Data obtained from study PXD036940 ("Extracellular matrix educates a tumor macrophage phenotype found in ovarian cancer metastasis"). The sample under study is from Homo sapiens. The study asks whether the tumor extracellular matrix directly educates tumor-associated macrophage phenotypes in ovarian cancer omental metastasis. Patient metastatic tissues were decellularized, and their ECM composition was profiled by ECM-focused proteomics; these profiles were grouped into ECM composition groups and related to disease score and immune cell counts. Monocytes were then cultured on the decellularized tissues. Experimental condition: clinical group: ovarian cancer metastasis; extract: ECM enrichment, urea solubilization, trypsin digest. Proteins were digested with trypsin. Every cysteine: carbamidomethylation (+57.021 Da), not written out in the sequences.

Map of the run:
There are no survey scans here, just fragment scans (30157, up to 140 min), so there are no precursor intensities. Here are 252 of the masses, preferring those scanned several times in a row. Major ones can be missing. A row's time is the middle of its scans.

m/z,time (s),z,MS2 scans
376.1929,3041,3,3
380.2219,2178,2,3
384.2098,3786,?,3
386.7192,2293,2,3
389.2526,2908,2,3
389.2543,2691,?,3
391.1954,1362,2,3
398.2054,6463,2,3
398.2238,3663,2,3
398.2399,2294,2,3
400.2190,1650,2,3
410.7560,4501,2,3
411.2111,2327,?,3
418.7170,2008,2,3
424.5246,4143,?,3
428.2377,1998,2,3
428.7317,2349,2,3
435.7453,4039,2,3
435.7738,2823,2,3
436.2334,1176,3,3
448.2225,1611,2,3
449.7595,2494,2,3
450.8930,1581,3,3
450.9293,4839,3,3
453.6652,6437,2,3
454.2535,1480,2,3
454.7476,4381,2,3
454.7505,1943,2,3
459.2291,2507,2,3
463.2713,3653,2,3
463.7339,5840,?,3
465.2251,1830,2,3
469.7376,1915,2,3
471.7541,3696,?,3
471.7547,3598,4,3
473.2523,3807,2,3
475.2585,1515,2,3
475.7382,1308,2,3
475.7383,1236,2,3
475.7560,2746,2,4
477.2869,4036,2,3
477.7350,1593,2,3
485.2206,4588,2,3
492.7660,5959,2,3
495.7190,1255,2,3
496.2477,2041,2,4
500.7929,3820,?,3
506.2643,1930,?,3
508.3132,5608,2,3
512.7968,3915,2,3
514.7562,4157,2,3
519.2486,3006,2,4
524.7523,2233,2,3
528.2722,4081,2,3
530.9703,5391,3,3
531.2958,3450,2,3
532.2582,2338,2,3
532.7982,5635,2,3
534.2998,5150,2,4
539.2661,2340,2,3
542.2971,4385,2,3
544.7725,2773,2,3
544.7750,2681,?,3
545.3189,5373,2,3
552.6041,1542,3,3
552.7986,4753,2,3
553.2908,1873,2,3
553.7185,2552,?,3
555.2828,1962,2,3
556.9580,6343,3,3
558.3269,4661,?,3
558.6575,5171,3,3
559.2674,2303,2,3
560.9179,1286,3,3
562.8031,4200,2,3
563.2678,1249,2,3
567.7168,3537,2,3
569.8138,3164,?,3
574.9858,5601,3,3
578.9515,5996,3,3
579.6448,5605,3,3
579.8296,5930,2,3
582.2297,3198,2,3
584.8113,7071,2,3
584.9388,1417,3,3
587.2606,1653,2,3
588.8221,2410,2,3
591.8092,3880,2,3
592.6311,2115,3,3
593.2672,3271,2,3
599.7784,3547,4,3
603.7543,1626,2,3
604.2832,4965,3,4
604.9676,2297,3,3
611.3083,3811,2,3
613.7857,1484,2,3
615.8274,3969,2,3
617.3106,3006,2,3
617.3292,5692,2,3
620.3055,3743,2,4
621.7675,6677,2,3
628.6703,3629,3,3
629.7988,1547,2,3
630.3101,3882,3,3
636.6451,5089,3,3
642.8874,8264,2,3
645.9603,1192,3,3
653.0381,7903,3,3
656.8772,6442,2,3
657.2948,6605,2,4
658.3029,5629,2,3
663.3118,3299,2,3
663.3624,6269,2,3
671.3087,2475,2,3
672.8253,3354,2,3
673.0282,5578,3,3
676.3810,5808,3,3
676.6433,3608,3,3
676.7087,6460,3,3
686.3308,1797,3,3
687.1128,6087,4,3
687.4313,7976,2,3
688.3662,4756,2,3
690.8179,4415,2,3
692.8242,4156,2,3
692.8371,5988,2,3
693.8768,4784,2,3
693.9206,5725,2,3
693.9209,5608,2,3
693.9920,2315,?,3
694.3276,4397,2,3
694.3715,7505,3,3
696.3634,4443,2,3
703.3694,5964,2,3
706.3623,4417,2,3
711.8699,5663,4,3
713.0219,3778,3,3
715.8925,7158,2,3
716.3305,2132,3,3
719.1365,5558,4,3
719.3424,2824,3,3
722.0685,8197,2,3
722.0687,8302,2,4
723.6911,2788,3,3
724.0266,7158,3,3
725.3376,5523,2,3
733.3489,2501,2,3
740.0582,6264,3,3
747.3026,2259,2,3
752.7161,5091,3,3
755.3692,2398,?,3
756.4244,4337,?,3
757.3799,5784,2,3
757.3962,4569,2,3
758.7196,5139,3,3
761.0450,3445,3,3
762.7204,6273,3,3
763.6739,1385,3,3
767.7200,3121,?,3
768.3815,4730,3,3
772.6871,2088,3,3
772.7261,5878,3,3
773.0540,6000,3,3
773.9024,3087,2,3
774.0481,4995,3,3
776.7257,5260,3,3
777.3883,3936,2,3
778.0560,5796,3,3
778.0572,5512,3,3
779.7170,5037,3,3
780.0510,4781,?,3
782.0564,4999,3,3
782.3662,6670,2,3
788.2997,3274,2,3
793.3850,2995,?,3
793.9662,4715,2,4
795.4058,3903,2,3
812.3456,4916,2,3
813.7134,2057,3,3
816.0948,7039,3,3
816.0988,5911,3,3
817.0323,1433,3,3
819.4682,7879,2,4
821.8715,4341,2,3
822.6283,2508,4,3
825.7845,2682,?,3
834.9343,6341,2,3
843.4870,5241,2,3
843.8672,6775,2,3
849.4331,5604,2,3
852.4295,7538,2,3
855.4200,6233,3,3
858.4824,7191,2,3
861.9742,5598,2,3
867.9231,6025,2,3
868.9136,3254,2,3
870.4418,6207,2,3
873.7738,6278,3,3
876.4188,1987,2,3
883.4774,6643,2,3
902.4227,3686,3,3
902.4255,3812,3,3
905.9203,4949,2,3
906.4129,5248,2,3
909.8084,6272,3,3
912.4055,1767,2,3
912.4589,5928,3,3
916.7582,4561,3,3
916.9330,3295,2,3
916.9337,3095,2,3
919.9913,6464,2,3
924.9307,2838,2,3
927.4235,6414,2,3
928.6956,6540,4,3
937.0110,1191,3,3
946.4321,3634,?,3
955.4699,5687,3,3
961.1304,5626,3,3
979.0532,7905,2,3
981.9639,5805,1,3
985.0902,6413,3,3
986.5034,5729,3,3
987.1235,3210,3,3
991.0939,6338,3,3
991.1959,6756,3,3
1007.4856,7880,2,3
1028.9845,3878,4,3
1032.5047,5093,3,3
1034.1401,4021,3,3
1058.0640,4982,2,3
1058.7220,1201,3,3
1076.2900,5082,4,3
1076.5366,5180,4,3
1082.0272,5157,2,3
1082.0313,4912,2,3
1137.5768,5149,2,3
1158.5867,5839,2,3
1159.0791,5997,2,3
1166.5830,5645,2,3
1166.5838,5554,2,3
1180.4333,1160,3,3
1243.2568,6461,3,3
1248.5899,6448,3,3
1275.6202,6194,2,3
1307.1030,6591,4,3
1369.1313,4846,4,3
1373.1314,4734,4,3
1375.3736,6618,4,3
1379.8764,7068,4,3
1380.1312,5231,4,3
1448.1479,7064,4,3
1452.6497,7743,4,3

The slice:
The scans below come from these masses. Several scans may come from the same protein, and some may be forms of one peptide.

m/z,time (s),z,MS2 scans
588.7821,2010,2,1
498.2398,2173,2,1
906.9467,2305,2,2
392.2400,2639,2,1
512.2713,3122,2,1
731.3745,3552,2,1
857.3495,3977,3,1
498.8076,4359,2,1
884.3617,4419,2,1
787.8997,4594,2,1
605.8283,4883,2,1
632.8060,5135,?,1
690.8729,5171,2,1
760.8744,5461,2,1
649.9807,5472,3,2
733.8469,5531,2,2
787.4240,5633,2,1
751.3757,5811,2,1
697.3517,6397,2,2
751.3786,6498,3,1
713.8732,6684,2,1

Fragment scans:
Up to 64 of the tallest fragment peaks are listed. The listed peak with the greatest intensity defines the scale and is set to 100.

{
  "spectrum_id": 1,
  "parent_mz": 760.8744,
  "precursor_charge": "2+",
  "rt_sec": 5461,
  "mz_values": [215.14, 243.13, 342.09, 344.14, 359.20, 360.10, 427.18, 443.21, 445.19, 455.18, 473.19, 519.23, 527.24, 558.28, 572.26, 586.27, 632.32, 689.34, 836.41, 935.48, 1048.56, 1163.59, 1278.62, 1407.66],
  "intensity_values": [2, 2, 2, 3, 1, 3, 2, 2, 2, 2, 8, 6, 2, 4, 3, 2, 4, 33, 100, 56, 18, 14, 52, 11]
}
Rank 1: IEDDLVFGICSPR
P(correct): 99%
Also possible: nothing close
From: Collagen alpha-6(VI) chain (COL6A6, A6NMZ7)
Ion assignments:
* 359.20 = y3+
* 519.23 = y4+
* 632.32 = y5+
* 689.34 = y6+
* 836.41 = y7+
* 935.48 = y8+
* 1048.56 = y9+
* 1163.59 = y10+
* 1278.62 = y11+
* 1407.66 = y12+
* 243.13 = b2+
* 473.19 = b4+
* 586.27 = b5+
* 455.18 = b4-H2O+
* 215.14 = a2+
* 445.19 = a4+
* 558.28 = a5+
* 342.09 = internal EDD-H2O
* 344.14 = internal DDL
* 360.10 = internal EDD
* 443.21 = internal DDLV

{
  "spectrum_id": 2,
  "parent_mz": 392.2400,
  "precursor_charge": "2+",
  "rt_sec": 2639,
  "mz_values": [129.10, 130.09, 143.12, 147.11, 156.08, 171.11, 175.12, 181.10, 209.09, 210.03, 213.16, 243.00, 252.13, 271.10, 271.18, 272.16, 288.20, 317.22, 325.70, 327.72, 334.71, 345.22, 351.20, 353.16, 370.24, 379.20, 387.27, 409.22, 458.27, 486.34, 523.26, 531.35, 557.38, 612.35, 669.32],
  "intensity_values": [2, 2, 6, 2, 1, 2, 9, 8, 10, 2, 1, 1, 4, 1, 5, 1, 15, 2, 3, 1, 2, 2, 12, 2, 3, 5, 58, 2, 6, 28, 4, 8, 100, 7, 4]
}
Rank 1: EPAVVLR
P(correct): 99%
Also possible: nothing close
From: Collagen alpha-6(VI) chain (COL6A6, A6NMZ7)
Ion assignments:
* 175.12 = y1+
* 288.20 = y2+
* 387.27 = y3+
* 486.34 = y4+
* 557.38 = y5+
* 327.72 = y6++
* 271.18 = y2-NH3+
* 370.24 = y3-NH3+
* 209.09 = b2-H2O+
* 379.20 = b4-H2O+
* 143.12 = internal AV-CO
* 171.11 = internal AV
* 213.16 = internal VL

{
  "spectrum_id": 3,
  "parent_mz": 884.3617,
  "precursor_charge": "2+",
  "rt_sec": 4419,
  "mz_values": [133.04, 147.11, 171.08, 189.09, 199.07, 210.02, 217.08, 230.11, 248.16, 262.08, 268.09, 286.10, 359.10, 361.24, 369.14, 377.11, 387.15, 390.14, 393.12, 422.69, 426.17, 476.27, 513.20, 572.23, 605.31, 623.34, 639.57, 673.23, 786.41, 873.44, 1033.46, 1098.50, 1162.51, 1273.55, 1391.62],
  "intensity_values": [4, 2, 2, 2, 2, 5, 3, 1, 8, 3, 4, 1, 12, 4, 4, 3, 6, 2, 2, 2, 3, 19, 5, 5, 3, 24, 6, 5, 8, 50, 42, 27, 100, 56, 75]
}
Rank 1: DTCTQECSYFN(+0.98)ITK
P(correct): 99%
Also possible: nothing close
From: Integrin beta-1 (ITGB1, P05556)
Ion assignments:
* 147.11 = y1+
* 248.16 = y2+
* 361.24 = y3+
* 476.27 = y4+
* 623.34 = y5+
* 786.41 = y6+
* 873.44 = y7+
* 1033.46 = y8+
* 1162.51 = y9+
* 1391.62 = y11+
* 217.08 = b2+
* 377.11 = b3+
* 1273.55 = y10-NH3+
* 199.07 = b2-H2O+
* 359.10 = b3-H2O+
* 189.09 = a2+
* 230.11 = internal TQ
* 262.08 = internal TC
* 390.14 = internal CTQ
* 426.17 = internal YFN(+0.98)
* 513.20 = internal SYFN(+0.98)
* 133.04 = immonium C(cam)

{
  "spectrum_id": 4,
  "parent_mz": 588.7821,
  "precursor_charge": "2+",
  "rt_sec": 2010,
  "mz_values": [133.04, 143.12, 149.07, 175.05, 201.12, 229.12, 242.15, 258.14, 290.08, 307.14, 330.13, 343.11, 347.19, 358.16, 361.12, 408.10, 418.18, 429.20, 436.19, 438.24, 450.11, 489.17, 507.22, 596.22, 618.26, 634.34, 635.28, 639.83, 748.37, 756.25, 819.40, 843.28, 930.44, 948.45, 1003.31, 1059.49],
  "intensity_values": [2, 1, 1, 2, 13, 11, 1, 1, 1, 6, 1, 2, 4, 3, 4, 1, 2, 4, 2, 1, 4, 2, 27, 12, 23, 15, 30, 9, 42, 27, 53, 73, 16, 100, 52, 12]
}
Rank 1: VEEAIQCAEK
P(correct): 99%
Also possible: nothing close
From: Enoyl-CoA hydratase, mitochondrial (ECHS1, P30084)
Ion assignments:
* 347.19 = y3+
* 507.22 = y4+
* 635.28 = y5+
* 748.37 = y6+
* 819.40 = y7+
* 948.45 = y8+
* 229.12 = b2+
* 358.16 = b3+
* 429.20 = b4+
* 258.14 = y2-H2O+
* 618.26 = y5-NH3+
* 930.44 = y8-H2O+
* 1059.49 = y9-H2O+
* 201.12 = a2+
* 242.15 = internal IQ
* 330.13 = internal EEA
* 343.11 = internal CAE-H2O
* 361.12 = internal CAE
* 489.17 = internal QCAE
* 133.04 = immonium C(cam)

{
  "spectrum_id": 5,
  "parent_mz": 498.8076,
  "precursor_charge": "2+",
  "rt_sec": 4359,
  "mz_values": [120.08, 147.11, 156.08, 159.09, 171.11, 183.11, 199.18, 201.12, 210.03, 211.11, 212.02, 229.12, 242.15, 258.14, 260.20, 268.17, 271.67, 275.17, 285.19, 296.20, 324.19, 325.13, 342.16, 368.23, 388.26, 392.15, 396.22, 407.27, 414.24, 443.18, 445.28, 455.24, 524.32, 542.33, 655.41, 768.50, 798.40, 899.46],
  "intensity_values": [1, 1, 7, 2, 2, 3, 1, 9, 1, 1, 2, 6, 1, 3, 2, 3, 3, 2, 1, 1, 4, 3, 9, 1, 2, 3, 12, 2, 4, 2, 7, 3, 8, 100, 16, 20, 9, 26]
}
Rank 1: EVLLPGLQK
P(correct): 99%
Also possible: nothing close
From: Fumarate hydratase, mitochondrial (FH, P07954)
Ion assignments:
* 147.11 = y1+
* 275.17 = y2+
* 388.26 = y3+
* 445.28 = y4+
* 542.33 = y5+
* 271.67 = y5++
* 655.41 = y6+
* 768.50 = y7+
* 229.12 = b2+
* 258.14 = y2-NH3+
* 211.11 = b2-H2O+
* 324.19 = b3-H2O+
* 201.12 = a2+
* 171.11 = internal GL
* 242.15 = internal LQ
* 268.17 = internal LPG
* 396.22 = internal PGLQ

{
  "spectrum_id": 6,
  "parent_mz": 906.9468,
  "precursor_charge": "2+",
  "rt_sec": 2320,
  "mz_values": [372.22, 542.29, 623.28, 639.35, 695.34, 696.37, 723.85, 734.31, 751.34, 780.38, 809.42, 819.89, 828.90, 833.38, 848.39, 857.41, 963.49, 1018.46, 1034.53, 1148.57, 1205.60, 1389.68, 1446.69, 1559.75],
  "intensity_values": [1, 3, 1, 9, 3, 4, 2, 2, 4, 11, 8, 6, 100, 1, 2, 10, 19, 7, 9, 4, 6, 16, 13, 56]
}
Rank 1: unassigned

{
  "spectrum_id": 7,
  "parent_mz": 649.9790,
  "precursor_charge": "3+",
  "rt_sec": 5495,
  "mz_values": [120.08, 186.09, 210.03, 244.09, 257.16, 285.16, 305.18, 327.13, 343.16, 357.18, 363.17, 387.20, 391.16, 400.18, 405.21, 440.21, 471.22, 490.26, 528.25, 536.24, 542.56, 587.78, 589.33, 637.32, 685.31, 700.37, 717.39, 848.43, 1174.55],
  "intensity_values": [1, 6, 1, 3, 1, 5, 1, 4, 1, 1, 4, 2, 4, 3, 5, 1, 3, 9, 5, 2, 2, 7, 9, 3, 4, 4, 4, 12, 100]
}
Rank 1: (+43.01)-AAVDAGFVPNDMQVGQTGK
P(correct): 85%
Also possible: nothing close
From: Electron transfer flavoprotein subunit alpha, mitochondrial (ETFA, P13804)
Ion assignments:
* 305.18 = y3+
* 490.26 = y5+
* 589.33 = y6+
* 717.39 = y7+
* 848.43 = y8+
* 1174.55 = y11+
* 587.78 = y11++
* 637.32 = y12++
* 186.09 = b2+
* 285.16 = b3+
* 400.18 = b4+
* 471.22 = b5+
* 528.25 = b6+
* 700.37 = y7-NH3+
* 257.16 = a3+
* 244.09 = internal DAG
* 327.13 = internal PND
* 343.16 = internal VDAG
* 357.18 = internal AVDA
* 391.16 = internal DAGF
* 120.08 = immonium F

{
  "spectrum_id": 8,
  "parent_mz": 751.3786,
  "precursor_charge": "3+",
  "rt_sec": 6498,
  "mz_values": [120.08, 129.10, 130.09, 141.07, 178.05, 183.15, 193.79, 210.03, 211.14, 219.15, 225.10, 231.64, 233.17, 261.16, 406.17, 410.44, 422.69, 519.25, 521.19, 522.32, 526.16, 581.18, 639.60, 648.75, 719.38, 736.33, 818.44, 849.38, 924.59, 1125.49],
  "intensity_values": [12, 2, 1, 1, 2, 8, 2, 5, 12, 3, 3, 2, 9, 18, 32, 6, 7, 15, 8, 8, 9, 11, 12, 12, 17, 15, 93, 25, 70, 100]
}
Rank 1: IFVGSSQVPIVFENTDLHSY
P(correct): 90%
Also possible: nothing close
From: Nidogen-1 (NID1, P14543)
Ion assignments:
* 406.17 = y3+
* 519.25 = y4+
* 849.38 = y7+
* 1125.49 = y9+
* 261.16 = b2+
* 719.38 = b7+
* 818.44 = b8+
* 233.17 = a2+
* 183.15 = internal PI-CO
* 211.14 = internal PI
* 225.10 = internal HS
* 120.08 = immonium F

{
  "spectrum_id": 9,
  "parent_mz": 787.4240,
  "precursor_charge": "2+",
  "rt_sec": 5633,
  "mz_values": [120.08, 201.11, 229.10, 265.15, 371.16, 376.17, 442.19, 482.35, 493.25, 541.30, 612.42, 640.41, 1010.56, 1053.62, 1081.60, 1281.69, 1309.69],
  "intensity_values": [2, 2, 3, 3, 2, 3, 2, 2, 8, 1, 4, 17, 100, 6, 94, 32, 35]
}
Rank 1: RVIISAPSADAPMFV
P(correct): 90%
Also possible: nothing close
From: Glyceraldehyde-3-phosphate dehydrogenase (GAPDH, P04406)
Ion assignments:
* 265.15 = y2+
* 493.25 = y4+
* 482.35 = b4+
* 640.41 = b6+
* 1010.56 = b10+
* 1081.60 = b11+
* 541.30 = b11++
* 1309.69 = b13+
* 612.42 = a6+
* 1281.69 = a13+
* 201.11 = internal PM-CO
* 229.10 = internal PM
* 371.16 = internal PSAD
* 376.17 = internal PMF
* 442.19 = internal PSADA
* 120.08 = immonium F

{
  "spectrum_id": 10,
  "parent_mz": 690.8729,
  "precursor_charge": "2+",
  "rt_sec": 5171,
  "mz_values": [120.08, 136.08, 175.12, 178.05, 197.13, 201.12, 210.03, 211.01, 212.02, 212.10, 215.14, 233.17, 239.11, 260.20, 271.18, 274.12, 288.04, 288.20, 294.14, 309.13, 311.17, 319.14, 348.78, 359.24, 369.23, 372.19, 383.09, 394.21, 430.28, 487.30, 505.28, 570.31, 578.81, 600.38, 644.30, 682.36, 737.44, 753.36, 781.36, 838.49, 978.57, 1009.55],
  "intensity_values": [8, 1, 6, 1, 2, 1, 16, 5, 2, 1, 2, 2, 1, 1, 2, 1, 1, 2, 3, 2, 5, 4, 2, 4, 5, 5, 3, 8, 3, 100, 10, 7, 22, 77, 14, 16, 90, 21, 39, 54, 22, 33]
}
Rank 1: (-17.03)-QIFGNTHIGAALR
P(correct): 99%
Also possible: nothing close
From: Collagen alpha-6(VI) chain (COL6A6, A6NMZ7)
Ion assignments:
* 175.12 = y1+
* 288.20 = y2+
* 359.24 = y3+
* 430.28 = y4+
* 487.30 = y5+
* 600.38 = y6+
* 737.44 = y7+
* 369.23 = y7++
* 838.49 = y8+
* 1009.55 = y10+
* 505.28 = y10++
* 578.81 = y11++
* 372.19 = b3+
* 644.30 = b6+
* 781.36 = b7+
* 271.18 = y2-NH3+
* 570.31 = y11-NH3++
* 197.13 = a2+
* 682.36 = precursor-NH3++
* 239.11 = internal TH
* 319.14 = internal FGN
* 120.08 = immonium F

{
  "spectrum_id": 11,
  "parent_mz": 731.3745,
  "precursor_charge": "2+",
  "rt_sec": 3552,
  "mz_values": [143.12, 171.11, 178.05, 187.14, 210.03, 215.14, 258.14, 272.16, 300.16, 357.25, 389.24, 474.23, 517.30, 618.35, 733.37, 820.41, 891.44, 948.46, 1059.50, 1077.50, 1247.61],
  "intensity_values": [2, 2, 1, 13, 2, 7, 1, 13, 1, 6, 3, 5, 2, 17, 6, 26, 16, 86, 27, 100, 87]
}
Rank 1: TLGIEGASDTQLEK
P(correct): 99%
Also possible: nothing close
From: Collagen alpha-6(VI) chain (COL6A6, A6NMZ7)
Ion assignments:
* 389.24 = y3+
* 517.30 = y4+
* 618.35 = y5+
* 733.37 = y6+
* 820.41 = y7+
* 891.44 = y8+
* 948.46 = y9+
* 1077.50 = y10+
* 1247.61 = y12+
* 215.14 = b2+
* 272.16 = b3+
* 258.14 = y2-H2O+
* 1059.50 = y10-H2O+
* 187.14 = a2+
* 143.12 = internal LG-CO
* 171.11 = internal LG
* 300.16 = internal GIE

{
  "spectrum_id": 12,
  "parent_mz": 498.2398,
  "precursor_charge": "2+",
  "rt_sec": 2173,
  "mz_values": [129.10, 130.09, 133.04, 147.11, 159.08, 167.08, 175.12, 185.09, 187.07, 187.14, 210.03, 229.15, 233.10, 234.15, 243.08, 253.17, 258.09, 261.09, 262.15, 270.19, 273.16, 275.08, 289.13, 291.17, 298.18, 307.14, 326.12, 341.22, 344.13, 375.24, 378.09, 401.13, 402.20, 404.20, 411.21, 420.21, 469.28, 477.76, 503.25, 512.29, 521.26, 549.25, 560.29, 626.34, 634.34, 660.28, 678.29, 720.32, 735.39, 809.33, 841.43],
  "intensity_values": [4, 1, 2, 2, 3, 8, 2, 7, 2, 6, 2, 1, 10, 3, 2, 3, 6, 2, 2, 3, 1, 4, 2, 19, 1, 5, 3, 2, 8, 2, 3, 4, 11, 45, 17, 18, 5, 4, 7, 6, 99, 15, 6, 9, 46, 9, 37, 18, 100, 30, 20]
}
Rank 1: EMTLTEGSK
P(correct): 99%
Also possible: nothing close
From: Enoyl-CoA hydratase, mitochondrial (ECHS1, P30084)
Ion assignments:
* 147.11 = y1+
* 234.15 = y2+
* 291.17 = y3+
* 420.21 = y4+
* 521.26 = y5+
* 634.34 = y6+
* 735.39 = y7+
* 261.09 = b2+
* 129.10 = y1-H2O+
* 130.09 = y1-NH3+
* 273.16 = y3-H2O+
* 402.20 = y4-H2O+
* 503.25 = y5-H2O+
* 243.08 = b2-H2O+
* 344.13 = b3-H2O+
* 233.10 = a2+
* 159.08 = internal EG-CO
* 187.07 = internal EG

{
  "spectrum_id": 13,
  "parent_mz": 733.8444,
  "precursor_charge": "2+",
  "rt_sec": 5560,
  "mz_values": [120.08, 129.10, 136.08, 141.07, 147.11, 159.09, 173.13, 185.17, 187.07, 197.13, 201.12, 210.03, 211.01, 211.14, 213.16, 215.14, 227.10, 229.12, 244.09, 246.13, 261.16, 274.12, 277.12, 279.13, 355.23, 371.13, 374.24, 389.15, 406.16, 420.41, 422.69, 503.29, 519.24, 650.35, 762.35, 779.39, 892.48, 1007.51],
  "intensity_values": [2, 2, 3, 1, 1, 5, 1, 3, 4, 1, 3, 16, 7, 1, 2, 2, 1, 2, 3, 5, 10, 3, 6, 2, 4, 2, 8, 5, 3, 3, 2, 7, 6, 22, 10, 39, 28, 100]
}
Rank 1: ADSWDLEFEINK
P(correct): 99%
Also possible: nothing close
From: Collagen alpha-6(VI) chain (COL6A6, A6NMZ7)
Ion assignments:
* 147.11 = y1+
* 261.16 = y2+
* 374.24 = y3+
* 503.29 = y4+
* 650.35 = y5+
* 779.39 = y6+
* 892.48 = y7+
* 1007.51 = y8+
* 187.07 = b2+
* 129.10 = y1-H2O+
* 201.12 = internal DL-CO
* 229.12 = internal DL
* 277.12 = internal EF
* 371.13 = internal DSW-H2O
* 389.15 = internal DSW
* 406.16 = internal EFE
* 519.24 = internal LEFE
* 120.08 = immonium F
* 159.09 = immonium W

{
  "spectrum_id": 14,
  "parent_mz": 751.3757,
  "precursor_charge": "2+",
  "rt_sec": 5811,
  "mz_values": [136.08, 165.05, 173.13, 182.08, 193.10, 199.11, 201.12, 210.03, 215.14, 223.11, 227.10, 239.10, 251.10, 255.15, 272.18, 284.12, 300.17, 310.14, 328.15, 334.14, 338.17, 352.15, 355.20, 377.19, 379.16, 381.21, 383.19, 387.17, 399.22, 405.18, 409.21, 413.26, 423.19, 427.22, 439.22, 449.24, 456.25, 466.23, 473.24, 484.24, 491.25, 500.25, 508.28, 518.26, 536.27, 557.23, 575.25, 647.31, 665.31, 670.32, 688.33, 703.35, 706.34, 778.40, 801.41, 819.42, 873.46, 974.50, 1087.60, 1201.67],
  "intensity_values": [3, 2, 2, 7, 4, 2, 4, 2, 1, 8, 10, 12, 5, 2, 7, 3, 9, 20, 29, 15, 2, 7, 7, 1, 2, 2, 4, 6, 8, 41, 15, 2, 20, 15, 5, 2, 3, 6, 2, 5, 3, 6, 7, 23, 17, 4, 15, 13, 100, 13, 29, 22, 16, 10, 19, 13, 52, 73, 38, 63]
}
Rank 1: SYTAISTIPETVGY
P(correct): 99%
Also possible: nothing close
From: Nidogen-1 (NID1, P14543)
Ion assignments:
* 182.08 = y1+
* 239.10 = y2+
* 338.17 = y3+
* 439.22 = y4+
* 665.31 = y6+
* 778.40 = y7+
* 251.10 = b2+
* 352.15 = b3+
* 423.19 = b4+
* 536.27 = b5+
* 647.31 = y6-H2O+
* 334.14 = b3-H2O+
* 405.18 = b4-H2O+
* 518.26 = b5-H2O+
* 706.34 = b7-H2O+
* 819.42 = b8-H2O+
* 223.11 = a2+
* 508.28 = a5+
* 310.14 = internal PET-H2O
* 328.15 = internal PET
* 399.22 = internal STIP
* 427.22 = internal PETV
* 484.24 = internal PETVG
* 136.08 = immonium Y

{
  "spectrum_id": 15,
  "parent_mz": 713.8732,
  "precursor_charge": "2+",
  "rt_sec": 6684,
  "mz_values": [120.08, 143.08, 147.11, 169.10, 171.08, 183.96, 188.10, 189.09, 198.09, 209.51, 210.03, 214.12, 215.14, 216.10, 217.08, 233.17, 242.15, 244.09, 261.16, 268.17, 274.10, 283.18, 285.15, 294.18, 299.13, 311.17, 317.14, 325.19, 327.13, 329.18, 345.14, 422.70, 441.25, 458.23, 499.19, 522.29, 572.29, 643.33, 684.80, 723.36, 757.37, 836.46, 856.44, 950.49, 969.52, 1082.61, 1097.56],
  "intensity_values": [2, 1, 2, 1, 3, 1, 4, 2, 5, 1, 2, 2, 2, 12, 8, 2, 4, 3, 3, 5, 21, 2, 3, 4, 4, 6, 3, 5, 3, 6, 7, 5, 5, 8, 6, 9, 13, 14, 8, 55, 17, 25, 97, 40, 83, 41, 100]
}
Rank 1: TDGALLVNAMFFK
P(correct): 99%
Also possible: nothing close
From: Serpin H1 (SERPINH1, P50454)
Ion assignments:
* 147.11 = y1+
* 294.18 = y2+
* 441.25 = y3+
* 572.29 = y4+
* 643.33 = y5+
* 757.37 = y6+
* 856.44 = y7+
* 969.52 = y8+
* 1082.61 = y9+
* 217.08 = b2+
* 274.10 = b3+
* 345.14 = b4+
* 458.23 = b5+
* 327.13 = b4-H2O+
* 189.09 = a2+
* 214.12 = internal VN
* 242.15 = internal GAL
* 244.09 = internal DGA
* 120.08 = immonium F

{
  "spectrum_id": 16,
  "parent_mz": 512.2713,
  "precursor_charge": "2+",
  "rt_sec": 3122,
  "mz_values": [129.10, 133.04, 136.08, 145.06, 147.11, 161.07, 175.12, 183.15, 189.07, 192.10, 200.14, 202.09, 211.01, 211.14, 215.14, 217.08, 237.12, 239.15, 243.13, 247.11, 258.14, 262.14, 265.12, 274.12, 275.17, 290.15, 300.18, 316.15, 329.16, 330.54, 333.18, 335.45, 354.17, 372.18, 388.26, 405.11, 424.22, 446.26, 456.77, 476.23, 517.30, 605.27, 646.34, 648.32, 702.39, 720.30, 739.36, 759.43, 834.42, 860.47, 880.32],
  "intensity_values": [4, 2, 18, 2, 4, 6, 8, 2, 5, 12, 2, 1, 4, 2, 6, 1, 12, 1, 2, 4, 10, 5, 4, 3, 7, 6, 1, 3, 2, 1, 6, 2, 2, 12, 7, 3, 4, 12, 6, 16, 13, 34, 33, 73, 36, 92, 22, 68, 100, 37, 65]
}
Rank 1: YTLEEIQK
P(correct): 99%
Also possible: nothing close
From: Cytochrome b5 (CYB5A, P00167)
Ion assignments:
* 147.11 = y1+
* 275.17 = y2+
* 388.26 = y3+
* 517.30 = y4+
* 646.34 = y5+
* 759.43 = y6+
* 860.47 = y7+
* 265.12 = b2+
* 129.10 = y1-H2O+
* 258.14 = y2-NH3+
* 247.11 = b2-H2O+
* 237.12 = a2+
* 354.17 = internal LEE-H2O
* 372.18 = internal LEE
* 136.08 = immonium Y

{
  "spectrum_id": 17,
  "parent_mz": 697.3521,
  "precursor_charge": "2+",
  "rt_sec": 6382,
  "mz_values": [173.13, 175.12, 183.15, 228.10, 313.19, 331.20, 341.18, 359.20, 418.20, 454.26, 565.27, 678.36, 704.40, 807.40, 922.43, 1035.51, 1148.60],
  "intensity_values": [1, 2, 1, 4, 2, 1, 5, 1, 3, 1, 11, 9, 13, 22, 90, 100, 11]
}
Rank 1: ASSIIDELFQDR
P(correct): 99%
Also possible: nothing close
From: Clusterin (CLU, P10909)
Ion assignments:
* 175.12 = y1+
* 418.20 = y3+
* 565.27 = y4+
* 678.36 = y5+
* 807.40 = y6+
* 922.43 = y7+
* 1035.51 = y8+
* 1148.60 = y9+
* 359.20 = b4+
* 228.10 = b3-H2O+
* 341.18 = b4-H2O+
* 454.26 = b5-H2O+
* 331.20 = a4+

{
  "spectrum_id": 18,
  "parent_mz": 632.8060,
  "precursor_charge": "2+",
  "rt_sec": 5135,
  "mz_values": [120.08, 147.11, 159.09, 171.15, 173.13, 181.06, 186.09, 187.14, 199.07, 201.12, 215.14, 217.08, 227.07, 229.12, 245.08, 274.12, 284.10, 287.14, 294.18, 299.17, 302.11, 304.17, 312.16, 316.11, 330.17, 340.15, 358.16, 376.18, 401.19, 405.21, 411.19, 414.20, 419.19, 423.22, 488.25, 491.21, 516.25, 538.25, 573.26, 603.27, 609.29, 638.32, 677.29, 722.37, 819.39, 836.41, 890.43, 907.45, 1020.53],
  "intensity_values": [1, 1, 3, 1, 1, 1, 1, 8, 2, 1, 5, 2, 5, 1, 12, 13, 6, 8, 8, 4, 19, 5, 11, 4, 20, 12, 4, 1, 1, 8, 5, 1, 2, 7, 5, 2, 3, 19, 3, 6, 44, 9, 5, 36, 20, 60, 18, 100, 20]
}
Rank 1: EDIANLADEFK
P(correct): 99%
Also possible: nothing close
From: Aconitate hydratase, mitochondrial (ACO2, Q99798)
Ion assignments:
* 147.11 = y1+
* 294.18 = y2+
* 423.22 = y3+
* 538.25 = y4+
* 609.29 = y5+
* 722.37 = y6+
* 836.41 = y7+
* 907.45 = y8+
* 1020.53 = y9+
* 245.08 = b2+
* 358.16 = b3+
* 405.21 = y3-H2O+
* 819.39 = y7-NH3+
* 890.43 = y8-NH3+
* 227.07 = b2-H2O+
* 340.15 = b3-H2O+
* 411.19 = b4-H2O+
* 638.32 = b6-H2O+
* 217.08 = a2+
* 330.17 = a3+
* 186.09 = internal AN
* 201.12 = internal DI-CO
* 229.12 = internal DI
* 299.17 = internal IAN
* 316.11 = internal ADE
* 414.20 = internal DIAN
* 120.08 = immonium F

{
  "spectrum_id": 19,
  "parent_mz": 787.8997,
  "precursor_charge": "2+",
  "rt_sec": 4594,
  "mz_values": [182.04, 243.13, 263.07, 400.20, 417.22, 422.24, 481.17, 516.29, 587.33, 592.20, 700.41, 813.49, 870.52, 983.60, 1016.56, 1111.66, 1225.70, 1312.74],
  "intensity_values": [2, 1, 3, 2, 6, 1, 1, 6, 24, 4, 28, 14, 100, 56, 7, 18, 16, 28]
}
Rank 1: N(+0.98)M(+15.99)SNQLGLLAVNQR
P(correct): 99%
Also possible: nothing close
From: Myeloperoxidase (MPO, P05164)
Ion assignments:
* 417.22 = y3+
* 516.29 = y4+
* 587.33 = y5+
* 700.41 = y6+
* 813.49 = y7+
* 870.52 = y8+
* 983.60 = y9+
* 1111.66 = y10+
* 1225.70 = y11+
* 1312.74 = y12+
* 263.07 = b2+
* 592.20 = b5+
* 400.20 = y3-NH3+

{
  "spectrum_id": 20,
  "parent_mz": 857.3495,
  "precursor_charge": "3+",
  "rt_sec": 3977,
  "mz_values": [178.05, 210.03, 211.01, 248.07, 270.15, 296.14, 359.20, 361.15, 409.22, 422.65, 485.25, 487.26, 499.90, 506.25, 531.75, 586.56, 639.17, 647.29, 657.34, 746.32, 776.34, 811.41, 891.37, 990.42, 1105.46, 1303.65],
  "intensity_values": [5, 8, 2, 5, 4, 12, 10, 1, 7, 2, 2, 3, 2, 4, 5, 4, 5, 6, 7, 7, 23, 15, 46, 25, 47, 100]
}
Rank 1: SCLPGFSGDGQACQDVDECQPSR
P(correct): 90%
Also possible: nothing close
From: Nidogen-1 (NID1, P14543)
Ion assignments:
* 359.20 = y3+
* 487.26 = y4+
* 647.29 = y5+
* 776.34 = y6+
* 891.37 = y7+
* 990.42 = y8+
* 1105.46 = y9+
* 248.07 = b2+
* 361.15 = b3+

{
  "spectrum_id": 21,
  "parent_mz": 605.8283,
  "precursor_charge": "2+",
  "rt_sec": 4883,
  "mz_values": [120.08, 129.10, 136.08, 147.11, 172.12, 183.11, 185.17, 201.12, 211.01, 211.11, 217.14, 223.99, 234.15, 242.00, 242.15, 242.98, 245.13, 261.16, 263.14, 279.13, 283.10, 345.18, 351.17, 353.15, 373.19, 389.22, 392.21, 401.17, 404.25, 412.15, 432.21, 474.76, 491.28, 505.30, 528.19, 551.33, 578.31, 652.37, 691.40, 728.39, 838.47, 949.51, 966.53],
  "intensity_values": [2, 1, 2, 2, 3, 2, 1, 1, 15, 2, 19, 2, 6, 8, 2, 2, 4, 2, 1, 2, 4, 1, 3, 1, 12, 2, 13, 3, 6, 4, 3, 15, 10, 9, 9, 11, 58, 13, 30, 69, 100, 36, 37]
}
Rank 1: MLQFISSGLSK
P(correct): 99%
Also possible: nothing close
From: Aconitate hydratase, mitochondrial (ACO2, Q99798)
Ion assignments:
* 147.11 = y1+
* 234.15 = y2+
* 404.25 = y4+
* 491.28 = y5+
* 578.31 = y6+
* 691.40 = y7+
* 838.47 = y8+
* 966.53 = y9+
* 245.13 = b2+
* 373.19 = b3+
* 129.10 = y1-H2O+
* 949.51 = y9-NH3+
* 474.76 = y9-H2O++
* 217.14 = a2+
* 183.11 = internal IS-H2O
* 201.12 = internal IS
* 242.15 = internal LQ
* 261.16 = internal FI
* 345.18 = internal ISSG
* 389.22 = internal LQF
* 120.08 = immonium F

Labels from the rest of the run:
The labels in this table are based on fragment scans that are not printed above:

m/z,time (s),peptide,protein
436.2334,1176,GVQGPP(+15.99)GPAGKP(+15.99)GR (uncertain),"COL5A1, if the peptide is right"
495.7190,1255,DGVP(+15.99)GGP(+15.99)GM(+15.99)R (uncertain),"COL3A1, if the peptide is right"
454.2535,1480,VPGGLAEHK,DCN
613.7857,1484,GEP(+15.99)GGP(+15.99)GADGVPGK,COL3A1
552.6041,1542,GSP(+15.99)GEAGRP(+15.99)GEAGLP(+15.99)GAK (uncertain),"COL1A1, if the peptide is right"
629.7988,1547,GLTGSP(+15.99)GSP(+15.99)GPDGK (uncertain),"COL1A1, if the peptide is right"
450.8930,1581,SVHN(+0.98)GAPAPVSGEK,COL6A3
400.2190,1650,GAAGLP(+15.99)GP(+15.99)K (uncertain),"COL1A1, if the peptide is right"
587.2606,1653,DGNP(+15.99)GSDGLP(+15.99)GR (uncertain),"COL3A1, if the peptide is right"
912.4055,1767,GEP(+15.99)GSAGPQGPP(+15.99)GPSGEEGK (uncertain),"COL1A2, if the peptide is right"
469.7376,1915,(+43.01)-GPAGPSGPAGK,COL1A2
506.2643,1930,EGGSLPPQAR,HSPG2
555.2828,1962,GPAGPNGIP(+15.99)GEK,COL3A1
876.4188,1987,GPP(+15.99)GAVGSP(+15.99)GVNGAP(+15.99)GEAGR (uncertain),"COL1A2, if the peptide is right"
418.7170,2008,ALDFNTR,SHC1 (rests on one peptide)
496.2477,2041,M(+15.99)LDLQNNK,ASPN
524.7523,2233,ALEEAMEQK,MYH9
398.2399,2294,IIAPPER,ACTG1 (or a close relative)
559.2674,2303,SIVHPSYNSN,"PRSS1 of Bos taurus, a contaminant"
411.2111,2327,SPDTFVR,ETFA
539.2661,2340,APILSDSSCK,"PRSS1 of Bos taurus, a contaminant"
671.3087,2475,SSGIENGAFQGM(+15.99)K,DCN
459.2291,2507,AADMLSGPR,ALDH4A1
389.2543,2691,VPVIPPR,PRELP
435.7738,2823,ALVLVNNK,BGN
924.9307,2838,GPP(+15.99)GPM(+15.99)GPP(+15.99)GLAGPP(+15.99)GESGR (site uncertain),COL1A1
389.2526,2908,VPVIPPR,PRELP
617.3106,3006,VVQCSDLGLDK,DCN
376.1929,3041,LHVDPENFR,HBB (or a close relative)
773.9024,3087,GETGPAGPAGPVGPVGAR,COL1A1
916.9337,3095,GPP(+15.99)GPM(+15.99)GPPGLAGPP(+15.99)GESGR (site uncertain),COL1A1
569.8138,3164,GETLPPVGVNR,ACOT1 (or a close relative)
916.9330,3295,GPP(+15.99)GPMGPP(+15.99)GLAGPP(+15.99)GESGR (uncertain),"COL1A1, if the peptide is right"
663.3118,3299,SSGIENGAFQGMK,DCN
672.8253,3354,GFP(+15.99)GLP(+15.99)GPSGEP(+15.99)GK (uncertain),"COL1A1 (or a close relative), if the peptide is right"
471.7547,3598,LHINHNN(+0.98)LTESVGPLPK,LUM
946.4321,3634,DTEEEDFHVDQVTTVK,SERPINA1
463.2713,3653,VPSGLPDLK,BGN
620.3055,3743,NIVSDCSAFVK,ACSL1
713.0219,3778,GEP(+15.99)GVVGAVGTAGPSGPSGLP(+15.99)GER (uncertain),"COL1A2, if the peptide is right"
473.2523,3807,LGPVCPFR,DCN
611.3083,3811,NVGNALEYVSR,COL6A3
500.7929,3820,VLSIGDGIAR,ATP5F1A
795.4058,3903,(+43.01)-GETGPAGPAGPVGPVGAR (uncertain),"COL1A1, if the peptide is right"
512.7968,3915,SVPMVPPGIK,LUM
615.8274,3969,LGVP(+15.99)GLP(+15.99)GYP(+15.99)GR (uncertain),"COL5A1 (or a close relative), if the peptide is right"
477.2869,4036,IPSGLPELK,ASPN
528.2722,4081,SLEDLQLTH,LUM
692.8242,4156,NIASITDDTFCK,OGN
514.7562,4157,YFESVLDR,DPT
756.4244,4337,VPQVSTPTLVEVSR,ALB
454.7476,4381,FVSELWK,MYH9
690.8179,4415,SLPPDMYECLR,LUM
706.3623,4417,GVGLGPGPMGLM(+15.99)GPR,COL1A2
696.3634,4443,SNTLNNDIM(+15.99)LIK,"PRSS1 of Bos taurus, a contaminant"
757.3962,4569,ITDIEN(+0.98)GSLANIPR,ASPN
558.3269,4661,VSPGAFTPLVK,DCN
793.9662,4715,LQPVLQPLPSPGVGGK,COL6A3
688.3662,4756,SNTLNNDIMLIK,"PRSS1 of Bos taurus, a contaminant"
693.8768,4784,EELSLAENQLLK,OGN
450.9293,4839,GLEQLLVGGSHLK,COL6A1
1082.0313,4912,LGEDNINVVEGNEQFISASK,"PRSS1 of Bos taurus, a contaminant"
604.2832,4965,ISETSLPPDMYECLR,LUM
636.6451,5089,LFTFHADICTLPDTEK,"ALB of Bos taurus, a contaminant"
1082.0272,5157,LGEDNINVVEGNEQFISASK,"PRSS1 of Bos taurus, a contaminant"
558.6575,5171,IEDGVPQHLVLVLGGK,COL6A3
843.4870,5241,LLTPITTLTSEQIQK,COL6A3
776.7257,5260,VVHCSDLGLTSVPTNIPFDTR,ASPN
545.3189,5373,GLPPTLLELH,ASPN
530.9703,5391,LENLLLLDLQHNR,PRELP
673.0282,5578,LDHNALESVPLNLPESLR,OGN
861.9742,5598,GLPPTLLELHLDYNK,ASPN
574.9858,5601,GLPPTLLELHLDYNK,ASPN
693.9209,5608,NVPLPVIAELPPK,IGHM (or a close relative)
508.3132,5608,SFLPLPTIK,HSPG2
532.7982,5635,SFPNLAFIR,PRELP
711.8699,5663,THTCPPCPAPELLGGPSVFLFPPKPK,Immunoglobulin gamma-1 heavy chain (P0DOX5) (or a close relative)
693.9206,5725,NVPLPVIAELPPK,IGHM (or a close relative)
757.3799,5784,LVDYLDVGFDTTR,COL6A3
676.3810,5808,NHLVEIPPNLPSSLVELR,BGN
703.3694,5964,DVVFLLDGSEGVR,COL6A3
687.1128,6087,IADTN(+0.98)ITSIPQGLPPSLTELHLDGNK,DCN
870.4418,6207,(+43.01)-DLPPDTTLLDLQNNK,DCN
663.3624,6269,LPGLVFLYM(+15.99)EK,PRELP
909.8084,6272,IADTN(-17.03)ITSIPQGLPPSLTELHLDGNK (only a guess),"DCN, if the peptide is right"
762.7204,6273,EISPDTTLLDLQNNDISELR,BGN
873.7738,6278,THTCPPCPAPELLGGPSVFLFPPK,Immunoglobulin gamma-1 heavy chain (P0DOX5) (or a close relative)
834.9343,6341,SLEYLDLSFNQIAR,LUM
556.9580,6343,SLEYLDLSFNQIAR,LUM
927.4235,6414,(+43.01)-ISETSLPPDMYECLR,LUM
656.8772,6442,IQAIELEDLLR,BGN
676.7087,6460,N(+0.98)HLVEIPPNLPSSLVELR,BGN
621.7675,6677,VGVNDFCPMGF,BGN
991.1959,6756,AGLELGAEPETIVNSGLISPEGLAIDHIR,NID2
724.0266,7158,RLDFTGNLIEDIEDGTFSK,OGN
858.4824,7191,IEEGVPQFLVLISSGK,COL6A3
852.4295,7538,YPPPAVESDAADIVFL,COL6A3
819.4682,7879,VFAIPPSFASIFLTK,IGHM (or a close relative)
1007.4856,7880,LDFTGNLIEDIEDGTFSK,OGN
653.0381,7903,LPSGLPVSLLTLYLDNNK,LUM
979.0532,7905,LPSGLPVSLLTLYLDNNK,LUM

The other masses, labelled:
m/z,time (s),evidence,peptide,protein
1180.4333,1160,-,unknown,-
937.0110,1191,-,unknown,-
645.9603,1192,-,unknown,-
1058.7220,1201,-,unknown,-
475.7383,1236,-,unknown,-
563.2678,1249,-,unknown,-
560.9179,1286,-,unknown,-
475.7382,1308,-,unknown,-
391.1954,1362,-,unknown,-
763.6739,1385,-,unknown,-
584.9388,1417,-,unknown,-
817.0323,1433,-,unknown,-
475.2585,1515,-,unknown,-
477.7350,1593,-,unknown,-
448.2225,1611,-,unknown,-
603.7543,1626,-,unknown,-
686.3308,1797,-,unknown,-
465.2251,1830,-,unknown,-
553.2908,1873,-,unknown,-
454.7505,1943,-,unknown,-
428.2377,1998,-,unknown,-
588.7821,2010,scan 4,VEEAIQCAEK,ECHS1
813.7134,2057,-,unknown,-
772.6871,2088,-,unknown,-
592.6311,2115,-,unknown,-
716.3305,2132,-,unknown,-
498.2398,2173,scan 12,EMTLTEGSK,ECHS1
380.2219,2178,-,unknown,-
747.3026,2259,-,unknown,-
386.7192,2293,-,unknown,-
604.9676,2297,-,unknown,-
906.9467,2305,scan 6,unknown,-
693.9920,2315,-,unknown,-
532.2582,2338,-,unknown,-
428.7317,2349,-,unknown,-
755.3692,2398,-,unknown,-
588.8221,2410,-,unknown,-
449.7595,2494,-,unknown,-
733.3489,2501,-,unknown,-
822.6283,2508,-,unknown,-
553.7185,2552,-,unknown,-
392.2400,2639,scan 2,EPAVVLR,COL6A6
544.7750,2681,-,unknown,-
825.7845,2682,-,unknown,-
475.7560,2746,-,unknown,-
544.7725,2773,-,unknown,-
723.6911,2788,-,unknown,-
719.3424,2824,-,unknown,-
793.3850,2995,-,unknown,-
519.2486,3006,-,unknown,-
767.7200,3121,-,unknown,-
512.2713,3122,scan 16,YTLEEIQK,CYB5A
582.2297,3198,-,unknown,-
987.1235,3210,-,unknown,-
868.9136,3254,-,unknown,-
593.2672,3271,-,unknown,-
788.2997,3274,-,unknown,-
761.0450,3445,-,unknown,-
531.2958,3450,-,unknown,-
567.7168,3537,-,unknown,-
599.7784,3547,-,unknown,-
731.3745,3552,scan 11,TLGIEGASDTQLEK,COL6A6
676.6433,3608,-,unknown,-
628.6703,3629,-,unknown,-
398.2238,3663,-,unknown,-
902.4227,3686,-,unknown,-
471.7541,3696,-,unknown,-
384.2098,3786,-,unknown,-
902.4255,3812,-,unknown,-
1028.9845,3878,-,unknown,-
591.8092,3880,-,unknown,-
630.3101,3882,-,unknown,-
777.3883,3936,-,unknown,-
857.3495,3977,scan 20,SCLPGFSGDGQACQDVDECQPSR,NID1
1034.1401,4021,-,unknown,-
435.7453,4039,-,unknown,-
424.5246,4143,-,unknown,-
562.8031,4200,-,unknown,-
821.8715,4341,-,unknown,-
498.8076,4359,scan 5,EVLLPGLQK,FH
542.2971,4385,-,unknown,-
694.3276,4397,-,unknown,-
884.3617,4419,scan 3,DTCTQECSYFN(+0.98)ITK,ITGB1
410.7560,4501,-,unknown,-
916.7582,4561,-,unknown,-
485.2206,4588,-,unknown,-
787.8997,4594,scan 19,N(+0.98)M(+15.99)SNQLGLLAVNQR,MPO
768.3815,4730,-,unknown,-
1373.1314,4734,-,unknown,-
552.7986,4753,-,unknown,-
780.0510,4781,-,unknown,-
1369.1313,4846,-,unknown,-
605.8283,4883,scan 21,MLQFISSGLSK,ACO2
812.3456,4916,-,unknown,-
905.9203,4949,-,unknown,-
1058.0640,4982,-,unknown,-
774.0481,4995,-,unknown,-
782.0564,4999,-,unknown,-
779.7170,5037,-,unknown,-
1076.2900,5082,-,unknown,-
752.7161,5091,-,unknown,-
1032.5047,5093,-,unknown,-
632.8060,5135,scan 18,EDIANLADEFK,ACO2
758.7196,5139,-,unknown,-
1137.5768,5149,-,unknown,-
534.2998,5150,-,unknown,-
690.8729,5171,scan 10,(-17.03)-QIFGNTHIGAALR,COL6A6
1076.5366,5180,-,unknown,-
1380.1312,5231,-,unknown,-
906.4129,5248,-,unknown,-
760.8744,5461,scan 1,IEDDLVFGICSPR,COL6A6
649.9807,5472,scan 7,(+43.01)-AAVDAGFVPNDMQVGQTGK,ETFA
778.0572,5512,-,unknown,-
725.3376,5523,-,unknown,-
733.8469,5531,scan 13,ADSWDLEFEINK,COL6A6
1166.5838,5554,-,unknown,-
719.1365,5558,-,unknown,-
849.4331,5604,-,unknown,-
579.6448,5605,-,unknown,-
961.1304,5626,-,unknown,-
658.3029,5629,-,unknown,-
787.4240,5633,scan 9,RVIISAPSADAPMFV,GAPDH
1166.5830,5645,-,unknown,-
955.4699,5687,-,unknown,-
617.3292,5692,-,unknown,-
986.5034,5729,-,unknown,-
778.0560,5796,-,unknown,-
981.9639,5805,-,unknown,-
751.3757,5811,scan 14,SYTAISTIPETVGY,NID1
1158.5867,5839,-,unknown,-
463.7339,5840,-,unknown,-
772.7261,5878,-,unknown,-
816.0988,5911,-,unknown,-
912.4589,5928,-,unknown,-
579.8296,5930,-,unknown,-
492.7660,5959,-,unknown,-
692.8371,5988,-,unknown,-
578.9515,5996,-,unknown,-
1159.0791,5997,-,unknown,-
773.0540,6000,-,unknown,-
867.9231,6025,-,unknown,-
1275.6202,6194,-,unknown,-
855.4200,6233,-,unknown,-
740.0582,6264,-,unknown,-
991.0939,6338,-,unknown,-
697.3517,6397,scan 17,ASSIIDELFQDR,CLU
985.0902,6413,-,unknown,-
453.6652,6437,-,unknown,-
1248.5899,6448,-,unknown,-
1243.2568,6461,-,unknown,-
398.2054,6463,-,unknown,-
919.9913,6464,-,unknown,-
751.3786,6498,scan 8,IFVGSSQVPIVFENTDLHSY,NID1
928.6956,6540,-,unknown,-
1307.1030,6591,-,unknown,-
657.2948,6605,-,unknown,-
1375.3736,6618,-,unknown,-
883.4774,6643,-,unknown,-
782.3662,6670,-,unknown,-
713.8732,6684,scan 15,TDGALLVNAMFFK,SERPINH1
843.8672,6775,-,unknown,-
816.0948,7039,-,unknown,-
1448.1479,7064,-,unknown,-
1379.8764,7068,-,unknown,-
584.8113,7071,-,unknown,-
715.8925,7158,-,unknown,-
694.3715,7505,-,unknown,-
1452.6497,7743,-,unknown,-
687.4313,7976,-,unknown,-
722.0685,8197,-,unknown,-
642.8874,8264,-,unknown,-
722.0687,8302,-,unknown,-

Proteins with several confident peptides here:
- Scans 1, 2, 10, 11 and 13: 5 peptides of Collagen alpha-6(VI) chain (COL6A6, A6NMZ7). These scans cover residues 364-377, 481-492, 740-746, 787-799 and 1072-1084 of its 2263 residues.
- Scans 4 and 12: 2 peptides of Enoyl-CoA hydratase, mitochondrial (ECHS1, P30084). These scans cover residues 219-228 and 249-257 of its 290 residues.
- Scans 8, 14 and 20: 3 peptides of Nidogen-1 (NID1, P14543). These scans cover residues 442-461, 469-482 and 788-810 of its 1247 residues.
- Scans 18 and 21: 2 peptides of Aconitate hydratase, mitochondrial (ACO2, Q99798). These scans cover residues 107-117 and 313-323 of its 780 residues.